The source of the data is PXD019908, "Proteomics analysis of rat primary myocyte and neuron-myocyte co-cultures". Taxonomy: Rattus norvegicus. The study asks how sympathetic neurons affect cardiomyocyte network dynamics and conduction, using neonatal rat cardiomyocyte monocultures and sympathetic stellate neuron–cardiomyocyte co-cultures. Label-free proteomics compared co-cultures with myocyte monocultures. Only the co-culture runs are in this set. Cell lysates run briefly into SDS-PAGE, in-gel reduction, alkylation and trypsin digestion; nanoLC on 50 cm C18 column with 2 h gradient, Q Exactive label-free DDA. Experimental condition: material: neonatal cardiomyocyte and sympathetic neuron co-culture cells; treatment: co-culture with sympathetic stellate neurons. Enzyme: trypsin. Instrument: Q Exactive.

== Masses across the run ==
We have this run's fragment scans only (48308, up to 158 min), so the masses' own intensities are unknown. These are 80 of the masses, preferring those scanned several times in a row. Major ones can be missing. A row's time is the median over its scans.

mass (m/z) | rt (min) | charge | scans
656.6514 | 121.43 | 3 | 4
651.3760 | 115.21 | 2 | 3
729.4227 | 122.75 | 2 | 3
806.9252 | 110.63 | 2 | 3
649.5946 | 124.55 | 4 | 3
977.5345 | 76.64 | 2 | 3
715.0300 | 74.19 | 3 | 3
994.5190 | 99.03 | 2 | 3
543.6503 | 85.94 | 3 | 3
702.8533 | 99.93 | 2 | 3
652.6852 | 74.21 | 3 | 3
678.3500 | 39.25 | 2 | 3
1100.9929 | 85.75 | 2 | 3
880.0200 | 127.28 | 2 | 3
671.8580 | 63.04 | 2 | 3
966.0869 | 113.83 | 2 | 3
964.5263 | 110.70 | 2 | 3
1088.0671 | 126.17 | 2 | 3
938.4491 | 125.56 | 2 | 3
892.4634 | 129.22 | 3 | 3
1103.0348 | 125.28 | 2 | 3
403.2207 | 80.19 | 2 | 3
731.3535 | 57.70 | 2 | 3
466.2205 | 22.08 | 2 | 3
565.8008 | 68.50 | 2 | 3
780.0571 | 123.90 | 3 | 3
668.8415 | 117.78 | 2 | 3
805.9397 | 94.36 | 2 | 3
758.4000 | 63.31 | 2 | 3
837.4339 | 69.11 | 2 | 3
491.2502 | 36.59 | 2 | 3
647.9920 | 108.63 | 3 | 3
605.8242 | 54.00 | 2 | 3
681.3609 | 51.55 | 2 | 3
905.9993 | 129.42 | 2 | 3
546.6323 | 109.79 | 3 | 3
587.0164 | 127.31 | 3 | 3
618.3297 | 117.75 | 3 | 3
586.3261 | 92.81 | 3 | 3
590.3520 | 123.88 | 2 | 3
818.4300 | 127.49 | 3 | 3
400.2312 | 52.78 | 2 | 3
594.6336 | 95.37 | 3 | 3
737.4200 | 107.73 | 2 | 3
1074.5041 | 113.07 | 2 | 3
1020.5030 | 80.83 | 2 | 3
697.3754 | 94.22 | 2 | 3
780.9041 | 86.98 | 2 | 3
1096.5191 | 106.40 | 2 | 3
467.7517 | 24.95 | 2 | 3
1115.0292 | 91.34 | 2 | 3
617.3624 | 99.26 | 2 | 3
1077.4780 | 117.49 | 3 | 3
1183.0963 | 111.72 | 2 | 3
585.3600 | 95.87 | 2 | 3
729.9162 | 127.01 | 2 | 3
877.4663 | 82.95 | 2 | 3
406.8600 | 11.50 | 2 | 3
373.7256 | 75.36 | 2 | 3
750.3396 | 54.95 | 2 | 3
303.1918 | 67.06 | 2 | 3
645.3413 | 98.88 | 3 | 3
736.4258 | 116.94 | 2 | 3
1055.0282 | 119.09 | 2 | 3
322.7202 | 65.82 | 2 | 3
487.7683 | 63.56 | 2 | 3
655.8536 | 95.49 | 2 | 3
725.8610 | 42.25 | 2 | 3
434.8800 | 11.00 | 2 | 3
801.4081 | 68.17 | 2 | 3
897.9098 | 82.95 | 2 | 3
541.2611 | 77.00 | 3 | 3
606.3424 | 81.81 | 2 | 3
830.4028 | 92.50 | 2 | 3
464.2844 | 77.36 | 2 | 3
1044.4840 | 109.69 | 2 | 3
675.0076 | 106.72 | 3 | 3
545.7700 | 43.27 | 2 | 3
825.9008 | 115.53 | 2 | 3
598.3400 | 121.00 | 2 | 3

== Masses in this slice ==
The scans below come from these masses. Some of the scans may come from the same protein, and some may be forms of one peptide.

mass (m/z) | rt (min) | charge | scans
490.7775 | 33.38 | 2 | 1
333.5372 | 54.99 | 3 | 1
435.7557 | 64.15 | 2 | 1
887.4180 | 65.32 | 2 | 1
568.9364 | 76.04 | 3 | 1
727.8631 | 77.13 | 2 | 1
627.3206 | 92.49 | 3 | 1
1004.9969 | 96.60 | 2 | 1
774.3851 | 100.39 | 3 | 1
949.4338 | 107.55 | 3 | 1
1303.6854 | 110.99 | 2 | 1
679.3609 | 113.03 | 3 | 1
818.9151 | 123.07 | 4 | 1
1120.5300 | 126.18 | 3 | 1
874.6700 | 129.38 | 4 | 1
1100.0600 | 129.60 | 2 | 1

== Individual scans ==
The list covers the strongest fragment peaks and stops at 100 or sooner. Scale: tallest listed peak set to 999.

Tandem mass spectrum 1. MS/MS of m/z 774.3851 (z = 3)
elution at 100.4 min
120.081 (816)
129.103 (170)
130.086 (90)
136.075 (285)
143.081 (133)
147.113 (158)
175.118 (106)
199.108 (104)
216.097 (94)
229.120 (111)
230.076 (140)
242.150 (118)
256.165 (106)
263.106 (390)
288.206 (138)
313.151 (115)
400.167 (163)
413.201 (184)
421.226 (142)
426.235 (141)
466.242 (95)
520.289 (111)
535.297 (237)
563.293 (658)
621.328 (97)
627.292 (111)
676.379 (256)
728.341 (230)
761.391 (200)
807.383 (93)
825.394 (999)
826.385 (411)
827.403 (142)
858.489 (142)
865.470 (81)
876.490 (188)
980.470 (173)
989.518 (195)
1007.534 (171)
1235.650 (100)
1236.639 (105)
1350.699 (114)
Assigned peaks:
263.11  y2 +PM[Oxidation]
400.17  y3 +H
627.29  y5 +NL
728.34  y6 +T
825.39  y7 +P
413.20  y7 2+
143.08  b2 +AA
256.17  b3 +L
676.38  b7
876.49  b9 +VT
1007.53  b10 +M
1235.65  b12 +LD
199.11  y2-CH4SO
563.29  y5-CH4SO
761.39  y7-CH4SO
807.38  y7-H2O
858.49  b9-H2O
989.52  b10-H2O
216.10  int(TN)
229.12  int(LD)
230.08  int(DN)
313.15  int(PTN)
426.24  int(PTNL)
466.24  int(TNLH)
520.29  int(PSHVV)
120.08  Imm-F
Top candidate: AALPSHVVTMLDNFPTNLHPM[Oxidation] [fairly confident]; AALPSHVVTMLDNFPTNLHP[Oxidation]M [doubtful]
Too few site-determining ions to place the modification firmly.
From: Citrate synthase, mitochondrial (Cs, Q8VHF5)

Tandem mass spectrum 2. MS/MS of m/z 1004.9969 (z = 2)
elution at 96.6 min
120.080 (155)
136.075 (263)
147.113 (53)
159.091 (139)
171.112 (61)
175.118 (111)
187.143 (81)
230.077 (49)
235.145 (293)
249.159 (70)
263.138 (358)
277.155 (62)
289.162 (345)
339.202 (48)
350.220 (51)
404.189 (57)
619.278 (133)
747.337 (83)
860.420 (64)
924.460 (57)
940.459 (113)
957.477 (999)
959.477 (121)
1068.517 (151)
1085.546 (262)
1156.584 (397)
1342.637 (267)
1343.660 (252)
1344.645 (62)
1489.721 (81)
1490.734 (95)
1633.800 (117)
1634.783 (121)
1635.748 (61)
Assigned peaks:
175.12  y1 +R
289.16  y2 +N
404.19  y3 +D
619.28  y5 +NT
747.34  y6 +Q
860.42  y7 +L
957.48  y8 +P
1085.55  y9 +Q
1156.58  y10 +A
1342.64  y11 +W
1489.72  y12 +F
263.14  b2 +VY
924.46  b8
940.46  y8-NH3
1068.52  y9-NH3
235.15  a2
171.11  int(IG)
230.08  int(DN)
249.16  int(YI-CO)
277.16  int(YI)
339.20  int(QPL)
120.08  Imm-F
136.08  Imm-Y
159.09  Imm-W
1490.73  y12 isotope
Top candidate: VYIGSFWAQPLQNTDNR [confident]
From: EH-domain containing 4 (Ehd4, F7F1H3)

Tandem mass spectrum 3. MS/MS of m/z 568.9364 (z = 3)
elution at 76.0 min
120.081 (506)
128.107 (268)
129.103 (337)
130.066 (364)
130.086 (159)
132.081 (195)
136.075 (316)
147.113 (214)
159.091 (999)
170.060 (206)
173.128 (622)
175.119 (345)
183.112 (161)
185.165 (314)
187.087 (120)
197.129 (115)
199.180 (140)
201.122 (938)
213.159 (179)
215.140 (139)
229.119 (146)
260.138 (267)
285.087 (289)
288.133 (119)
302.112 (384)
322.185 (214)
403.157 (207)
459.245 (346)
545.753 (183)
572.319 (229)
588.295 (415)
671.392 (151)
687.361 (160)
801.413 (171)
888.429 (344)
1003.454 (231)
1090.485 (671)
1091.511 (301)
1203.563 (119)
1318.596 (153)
Assigned peaks:
175.12  y1 +R
322.19  y2 +F
459.25  y3 +H
687.36  y5 +VE
888.43  y7 +SN
1003.45  y8 +D
1090.49  y9 +S
545.75  y9 2+
1203.56  y10 +I
1318.60  y11 +D
201.12  b2 +VT
183.11  b2-H2O
173.13  a2
229.12  int(DI)
260.14  int(TW-CO)
288.13  int(TW)
302.11  int(WD)
403.16  int(TWD)
120.08  Imm-F
159.09  Imm-W
Top candidate: VTWDISDSNVEHFR [confident]
From: Collagen alpha-1(XIV) chain (Col14a1, A6HRH1)

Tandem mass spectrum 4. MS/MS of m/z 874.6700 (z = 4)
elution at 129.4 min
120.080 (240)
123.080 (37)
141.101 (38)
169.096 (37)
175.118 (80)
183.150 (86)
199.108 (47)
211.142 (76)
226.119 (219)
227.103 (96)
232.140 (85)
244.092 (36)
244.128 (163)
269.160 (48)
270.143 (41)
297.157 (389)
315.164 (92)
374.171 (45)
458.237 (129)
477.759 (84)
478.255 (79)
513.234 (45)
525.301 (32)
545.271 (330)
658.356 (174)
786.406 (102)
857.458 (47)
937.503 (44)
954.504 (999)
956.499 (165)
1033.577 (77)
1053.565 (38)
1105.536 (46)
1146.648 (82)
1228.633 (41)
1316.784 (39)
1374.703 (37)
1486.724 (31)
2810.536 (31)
Assigned peaks: nothing assigned
Top candidate: unassigned

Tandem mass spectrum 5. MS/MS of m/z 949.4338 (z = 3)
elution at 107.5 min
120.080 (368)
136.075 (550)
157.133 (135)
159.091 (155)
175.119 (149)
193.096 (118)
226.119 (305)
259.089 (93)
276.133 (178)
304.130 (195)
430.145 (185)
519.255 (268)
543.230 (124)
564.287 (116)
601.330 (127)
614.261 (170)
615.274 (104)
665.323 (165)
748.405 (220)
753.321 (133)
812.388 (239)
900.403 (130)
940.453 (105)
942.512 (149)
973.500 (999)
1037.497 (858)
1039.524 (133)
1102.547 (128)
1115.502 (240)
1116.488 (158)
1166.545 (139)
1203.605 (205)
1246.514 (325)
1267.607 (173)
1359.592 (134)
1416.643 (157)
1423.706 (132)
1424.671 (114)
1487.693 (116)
Assigned peaks:
175.12  y1 +R
564.29  y4 +ELM[Oxidation]
665.32  y5 +T
812.39  y6 +F
940.45  y7 +Q
1037.50  y8 +P
519.26  y8 2+
1166.55  y9 +E
1267.61  y10 +T
1487.69  y12 +GY
753.32  b6
900.40  b7 +F
1115.50  b9 +TN
1246.51  b10 +M
1359.59  b11 +L
1416.64  b12 +G
601.33  y5-CH4SO
973.50  y8-CH4SO
1102.55  y9-CH4SO
226.12  int(PQ)
276.13  int(QF)
120.08  Imm-F
136.08  Imm-Y
159.09  Imm-W
Top candidate: LDWSHNFTNMLGYTEPQFTELM[Oxidation]R [confident]
From: a variant or close relative of Citrate synthase, mitochondrial (Cs, Q8VHF5)

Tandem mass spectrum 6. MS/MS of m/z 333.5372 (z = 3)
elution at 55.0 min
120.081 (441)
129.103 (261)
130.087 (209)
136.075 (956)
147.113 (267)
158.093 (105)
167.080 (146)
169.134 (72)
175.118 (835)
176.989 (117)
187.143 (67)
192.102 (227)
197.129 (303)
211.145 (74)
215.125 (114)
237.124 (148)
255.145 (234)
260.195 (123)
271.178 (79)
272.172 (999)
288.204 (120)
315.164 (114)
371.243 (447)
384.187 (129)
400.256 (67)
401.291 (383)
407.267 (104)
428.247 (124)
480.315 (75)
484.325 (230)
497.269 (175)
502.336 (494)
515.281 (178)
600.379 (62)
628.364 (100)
Assigned peaks:
175.12  y1 +R
272.17  y2 +P
371.24  y3 +V
484.33  y4 +I
315.16  b3 +KGE
428.25  b4 +L
515.28  b5 +S
628.36  b6 +I
158.09  y1-NH3
255.15  y2-NH3
497.27  b5-H2O
400.26  a4
169.13  int(VP-CO)
197.13  int(VP)
Top candidate: KGELSIVPR [confident]
From: Lysine--tRNA ligase (Kars1, Q5XIM7)

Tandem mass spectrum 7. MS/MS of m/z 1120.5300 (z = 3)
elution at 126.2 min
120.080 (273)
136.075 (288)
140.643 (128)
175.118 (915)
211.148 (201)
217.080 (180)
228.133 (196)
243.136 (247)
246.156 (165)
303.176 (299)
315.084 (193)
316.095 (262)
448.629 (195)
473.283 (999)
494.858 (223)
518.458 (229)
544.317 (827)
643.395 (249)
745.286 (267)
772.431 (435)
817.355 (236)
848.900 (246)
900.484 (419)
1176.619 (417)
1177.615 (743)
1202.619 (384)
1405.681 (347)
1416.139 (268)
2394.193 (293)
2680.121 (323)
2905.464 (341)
Assigned peaks:
175.12  y1 +R
303.18  y2 +Q
473.28  y4 +GL
544.32  y5 +A
643.40  y6 +V
772.43  y7 +E
900.48  y8 +Q
1176.62  y10 +FE
1405.68  y12 +TQ
243.14  b2 +LE
217.08  int(ES)
228.13  int(VAG)
120.08  Imm-F
1177.62  y10 isotope
Top candidate: LESTENTLQEATSSMSLMTQFEQEVAGLQR picked at isotope +1 [leaning]; LESTEN[Deamidated]TLQEATSSMSLMTQFEQEVAGLQR [doubtful]
The extra dalton could be deamidation or an isotope peak.
From: Inhibitor of nuclear factor kappa-B kinase-interacting protein (Ikbip, Q5EAJ6)

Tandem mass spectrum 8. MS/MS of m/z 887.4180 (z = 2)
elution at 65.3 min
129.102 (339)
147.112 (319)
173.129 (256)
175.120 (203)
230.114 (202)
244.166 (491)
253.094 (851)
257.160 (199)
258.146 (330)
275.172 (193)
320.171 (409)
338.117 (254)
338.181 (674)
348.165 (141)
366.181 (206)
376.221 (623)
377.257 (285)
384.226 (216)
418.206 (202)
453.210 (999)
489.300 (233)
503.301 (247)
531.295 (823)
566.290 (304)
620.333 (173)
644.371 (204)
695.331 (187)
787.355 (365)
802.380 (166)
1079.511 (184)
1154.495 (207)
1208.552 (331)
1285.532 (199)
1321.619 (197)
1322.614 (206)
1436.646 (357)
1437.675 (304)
Assigned peaks:
147.11  y1 +K
275.17  y2 +Q
376.22  y3 +T
489.30  y4 +L
620.33  y5 +M
1079.51  y9
1208.55  y10 +E
1321.62  y11 +I
1436.65  y12 +D
787.36  y13 2+ +H
338.18  b3 +SIH
453.21  b4 +D
566.29  b5 +I
695.33  b6 +E
1154.50  b10
1285.53  b11 +M
129.10  y1-H2O
257.16  y2-H2O
258.15  y2-NH3
320.17  b3-H2O
173.13  a2
230.11  int(TQ)
253.09  int(HD)
1322.61  y11 isotope
Top candidate: SIHDIENSEEMLTQK [confident]
From: Inhibitor of nuclear factor kappa-B kinase-interacting protein (Ikbip, Q5EAJ6)

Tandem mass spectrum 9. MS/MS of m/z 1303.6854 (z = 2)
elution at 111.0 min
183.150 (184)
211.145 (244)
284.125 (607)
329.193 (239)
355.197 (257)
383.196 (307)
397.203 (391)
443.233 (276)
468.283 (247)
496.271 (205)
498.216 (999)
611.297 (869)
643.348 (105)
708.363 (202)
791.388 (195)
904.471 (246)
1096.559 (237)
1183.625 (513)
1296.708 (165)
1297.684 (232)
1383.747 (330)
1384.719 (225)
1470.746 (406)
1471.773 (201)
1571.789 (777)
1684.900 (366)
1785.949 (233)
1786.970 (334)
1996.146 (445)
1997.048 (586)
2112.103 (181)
Assigned peaks:
329.19  y3 +GPR
443.23  y4 +N
643.35  y6 +TV
1096.56  y11
1183.63  y12 +S
1296.71  y13 +L
1383.75  y14 +S
1470.75  y15 +S
1571.79  y16 +T
1684.90  y17 +I
1785.95  y18 +T
211.15  b2 +IP
397.20  b4 +AD
496.27  b5 +V
611.30  b6 +D
708.36  b7 +P
904.47  b9-H2O
183.15  a2
468.28  a5
284.13  int(PAD)
498.22  int(PADVD)
Top candidate: IPADVDPLTITSSLSSD[Dehydrated]GVLTVNGPR [leaning]; IPADVDPLTITSSLSS[Dehydrated]DGVLTVNGPR [doubtful]
Too few site-determining ions to place the modification firmly.
From: Alpha-crystallin B chain (Cryab, P23928)

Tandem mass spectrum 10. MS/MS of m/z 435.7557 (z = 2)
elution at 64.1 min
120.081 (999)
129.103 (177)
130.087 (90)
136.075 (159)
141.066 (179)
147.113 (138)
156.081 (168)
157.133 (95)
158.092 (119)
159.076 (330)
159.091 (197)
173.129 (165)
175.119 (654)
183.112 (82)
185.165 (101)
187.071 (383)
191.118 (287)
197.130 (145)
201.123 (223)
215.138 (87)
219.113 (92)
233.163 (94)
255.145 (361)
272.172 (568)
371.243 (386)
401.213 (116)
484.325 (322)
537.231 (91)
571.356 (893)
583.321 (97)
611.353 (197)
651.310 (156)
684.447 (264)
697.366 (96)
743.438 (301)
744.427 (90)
Compared with scan 6, this peptide measures about 128.09 Da lighter. Shared peaks include scan 6's y1, y2, y3 and y4. Shifted by that mass: scan 6's b3 to 187.07 (b2 here).
Assigned peaks:
175.12  y1 +R
272.17  y2 +P
371.24  y3 +V
484.33  y4 +I
571.36  y5 +S
684.45  y6 +L
187.07  b2 +GE
158.09  y1-NH3
255.15  y2-NH3
159.08  a2
173.13  int(LS-CO)
183.11  int(LS-H2O)
197.13  int(VP)
201.12  int(LS)
Top candidate: GELSIVPR [confident]
From: Lysine--tRNA ligase (Kars1, Q5XIM7)

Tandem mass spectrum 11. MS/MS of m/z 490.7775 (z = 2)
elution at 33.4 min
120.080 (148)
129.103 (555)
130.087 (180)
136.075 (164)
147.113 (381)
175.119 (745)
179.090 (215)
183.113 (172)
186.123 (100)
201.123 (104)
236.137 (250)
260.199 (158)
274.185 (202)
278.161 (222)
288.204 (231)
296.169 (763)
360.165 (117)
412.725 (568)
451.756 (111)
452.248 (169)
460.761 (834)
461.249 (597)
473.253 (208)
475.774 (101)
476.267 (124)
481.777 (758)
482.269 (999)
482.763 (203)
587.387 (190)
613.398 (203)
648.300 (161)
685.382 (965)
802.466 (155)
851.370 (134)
Assigned peaks: nothing assigned
Top candidate: unassigned

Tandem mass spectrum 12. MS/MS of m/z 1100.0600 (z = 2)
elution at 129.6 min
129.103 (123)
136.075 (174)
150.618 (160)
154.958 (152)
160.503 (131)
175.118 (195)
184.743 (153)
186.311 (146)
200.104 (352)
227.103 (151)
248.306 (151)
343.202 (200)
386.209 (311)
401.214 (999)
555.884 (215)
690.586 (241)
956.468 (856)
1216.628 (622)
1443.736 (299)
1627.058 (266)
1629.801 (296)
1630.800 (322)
Assigned peaks:
175.12  y1 +R
401.21  y3 +PE
956.47  y8
1216.63  y10 +FL
1443.74  y12 +NL
1629.80  y13 +W
200.10  b2 +AQ
227.10  int(PE)
1630.80  y13 isotope
Top candidate: AQAEGLWNLFLPLETDPER [fairly confident]
From: Acyl-CoA dehydrogenase family, member 10 (Acad10, A0ABZ3NNP8)

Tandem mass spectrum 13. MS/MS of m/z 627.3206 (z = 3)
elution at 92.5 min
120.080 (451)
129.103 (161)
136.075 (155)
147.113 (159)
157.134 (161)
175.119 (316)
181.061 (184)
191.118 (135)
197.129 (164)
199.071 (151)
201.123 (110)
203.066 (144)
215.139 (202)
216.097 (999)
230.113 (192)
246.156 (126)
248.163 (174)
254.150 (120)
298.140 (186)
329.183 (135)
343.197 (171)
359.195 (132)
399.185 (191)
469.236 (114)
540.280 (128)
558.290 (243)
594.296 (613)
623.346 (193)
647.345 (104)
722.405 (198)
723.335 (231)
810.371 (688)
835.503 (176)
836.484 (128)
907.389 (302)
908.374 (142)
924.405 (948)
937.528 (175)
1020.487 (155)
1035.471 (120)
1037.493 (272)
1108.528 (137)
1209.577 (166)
Assigned peaks:
175.12  y1 +R
246.16  y2 +A
594.30  y5 +SNF
723.34  y6 +E
810.37  y7 +S
924.41  y8 +N
1037.49  y9 +L
1108.53  y10 +A
1209.58  y11 +T
216.10  b2 +SQ
329.18  b3 +L
558.29  b6 +SAA
907.39  y8-NH3
1020.49  y9-NH3
199.07  b2-NH3
399.19  b4-NH3
469.24  b5-H2O
540.28  b6-H2O
197.13  int(IT-H2O)
201.12  int(LS)
215.14  int(IT)
230.11  int(SAA)
343.20  int(LSAA)
120.08  Imm-F
Top candidate: SQLSAAITALNSESNFAR [confident]
From: Citrate synthase, mitochondrial (Cs, Q8VHF5)

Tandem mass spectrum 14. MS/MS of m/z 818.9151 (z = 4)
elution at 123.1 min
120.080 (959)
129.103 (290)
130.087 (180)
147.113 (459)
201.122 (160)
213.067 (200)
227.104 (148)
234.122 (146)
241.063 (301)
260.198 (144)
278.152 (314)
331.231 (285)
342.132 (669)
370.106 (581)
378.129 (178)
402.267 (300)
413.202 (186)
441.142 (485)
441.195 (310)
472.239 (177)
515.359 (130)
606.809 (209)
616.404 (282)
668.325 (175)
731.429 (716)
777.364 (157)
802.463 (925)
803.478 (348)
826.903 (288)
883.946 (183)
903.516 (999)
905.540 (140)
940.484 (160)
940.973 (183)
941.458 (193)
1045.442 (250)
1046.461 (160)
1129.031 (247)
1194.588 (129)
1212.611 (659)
Assigned peaks:
147.11  y1 +K
260.20  y2 +L
331.23  y3 +A
402.27  y4 +A
515.36  y5 +L
616.40  y6 +T
731.43  y7 +D
802.46  y8 +A
903.52  y9 +T
129.10  b2 2+ +KK
1212.61  b11
606.81  b11 2+
777.36  b14 2+ +PED
826.90  b15 2+ +V
940.48  b17 2+ +LN
1129.03  b20 2+ +FDD
130.09  y1-NH3
1194.59  b11-H2O
201.12  int(SI)
227.10  int(EP)
342.13  int(PED)
378.13  int(FDD)
441.20  int(PEDV)
668.33  int(PEDVLN)
120.08  Imm-F
Top candidate: KKEPVGEDESIPEDVLNFDDLTADTLAALK [confident]
From: Serine--tRNA ligase, cytoplasmic (Sars1, Q6P799)

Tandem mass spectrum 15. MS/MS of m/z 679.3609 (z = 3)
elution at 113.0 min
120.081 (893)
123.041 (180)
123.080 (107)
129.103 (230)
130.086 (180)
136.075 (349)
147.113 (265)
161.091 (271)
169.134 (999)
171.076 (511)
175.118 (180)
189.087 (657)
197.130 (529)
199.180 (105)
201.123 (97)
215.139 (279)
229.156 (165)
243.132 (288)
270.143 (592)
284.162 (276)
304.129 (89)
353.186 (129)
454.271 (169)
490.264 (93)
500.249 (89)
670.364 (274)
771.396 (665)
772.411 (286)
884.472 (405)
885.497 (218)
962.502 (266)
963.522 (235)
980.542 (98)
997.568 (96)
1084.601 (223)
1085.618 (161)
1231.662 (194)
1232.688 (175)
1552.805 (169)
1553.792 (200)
Assigned peaks:
147.11  y1 +K
454.27  y4 +HVA
670.36  y6 +SE
771.40  y7 +T
884.47  y8 +L
997.57  y9 +L
1084.60  y10 +S
1231.66  y11 +F
1552.81  y14 +SSF
189.09  b2 +TS
129.10  y1-H2O
130.09  y1-NH3
201.12  y2-NH3
980.54  y9-NH3
171.08  b2-H2O
270.14  b3-H2O
161.09  a2
169.13  int(VP-CO)
197.13  int(VP)
215.14  int(LT)
284.16  int(SVP)
120.08  Imm-F
Top candidate: TSVPVSSFFSLLTSEHVAK [confident]
From: Acyl-CoA dehydrogenase family, member 10 (Acad10, A0ABZ3NNP8)

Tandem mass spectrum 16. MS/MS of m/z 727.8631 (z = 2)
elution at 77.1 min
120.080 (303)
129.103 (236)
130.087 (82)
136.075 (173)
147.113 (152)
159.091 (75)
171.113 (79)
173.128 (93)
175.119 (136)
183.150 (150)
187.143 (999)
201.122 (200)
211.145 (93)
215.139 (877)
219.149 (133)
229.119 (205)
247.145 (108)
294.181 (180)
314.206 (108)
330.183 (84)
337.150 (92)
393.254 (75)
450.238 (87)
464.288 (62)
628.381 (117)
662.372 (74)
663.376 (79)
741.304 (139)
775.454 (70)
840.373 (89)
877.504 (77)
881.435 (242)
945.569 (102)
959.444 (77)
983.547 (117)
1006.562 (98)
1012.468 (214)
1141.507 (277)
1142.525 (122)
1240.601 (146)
Assigned peaks:
147.11  y1 +K
294.18  y2 +F
393.25  y3 +V
464.29  y4 +A
881.44  y8
1012.47  y9 +M
1141.51  y10 +E
1240.60  y11 +V
215.14  b2 +TL
314.21  b3 +V
129.10  y1-H2O
130.09  y1-NH3
187.14  a2
171.11  int(AV)
201.12  int(VE-CO)
219.15  int(VF-CO)
229.12  int(VE)
247.15  int(VF)
120.08  Imm-F
Top candidate: TLVEMSDNTAVFK [confident]
From: Inhibitor of nuclear factor kappa-B kinase-interacting protein (Ikbip, Q5EAJ6)

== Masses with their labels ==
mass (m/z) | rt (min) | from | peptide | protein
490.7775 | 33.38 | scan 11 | no label | -
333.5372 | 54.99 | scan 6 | KGELSIVPR | Kars1
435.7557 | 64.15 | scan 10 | GELSIVPR | Kars1
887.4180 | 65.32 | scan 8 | SIHDIENSEEMLTQK | Ikbip
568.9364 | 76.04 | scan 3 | VTWDISDSNVEHFR | Col14a1
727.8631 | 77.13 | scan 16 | TLVEMSDNTAVFK | Ikbip
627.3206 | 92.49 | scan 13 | SQLSAAITALNSESNFAR | Cs
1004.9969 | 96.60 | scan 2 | VYIGSFWAQPLQNTDNR | Ehd4
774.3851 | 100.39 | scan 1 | AALPSHVVTMLDNFPTNLHPM[Oxidation] (site uncertain) | Cs
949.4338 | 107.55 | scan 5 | LDWSHNFTNMLGYTEPQFTELM[Oxidation]R | a variant or close relative of Cs
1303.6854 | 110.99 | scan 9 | IPADVDPLTITSSLSSD[Dehydrated]GVLTVNGPR (site uncertain) | Cryab
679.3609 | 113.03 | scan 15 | TSVPVSSFFSLLTSEHVAK | Acad10
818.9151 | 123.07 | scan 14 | KKEPVGEDESIPEDVLNFDDLTADTLAALK | Sars1
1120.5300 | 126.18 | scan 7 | LESTENTLQEATSSMSLMTQFEQEVAGLQR picked at isotope +1 (uncertain) | Ikbip
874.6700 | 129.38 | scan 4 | no label | -
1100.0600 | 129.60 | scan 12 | AQAEGLWNLFLPLETDPER | Acad10

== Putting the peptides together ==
- Scans 1, 5 and 13: 3 peptides of Citrate synthase, mitochondrial (Cs, Q8VHF5) or of its close relatives.
- Scans 6 and 10: 2 peptides of Lysine--tRNA ligase (Kars1, Q5XIM7). These scans cover residues 222-230 of its 626 residues.
- Scans 7, 8 and 16: 3 peptides of Inhibitor of nuclear factor kappa-B kinase-interacting protein (Ikbip, Q5EAJ6). These scans cover residues 97-141 and 159-171 of its 373 residues.
- Scans 12 and 15: 2 peptides of Acyl-CoA dehydrogenase family, member 10 (Acad10, A0ABZ3NNP8). These scans cover residues 115-133 and 708-726 of its 1100 residues.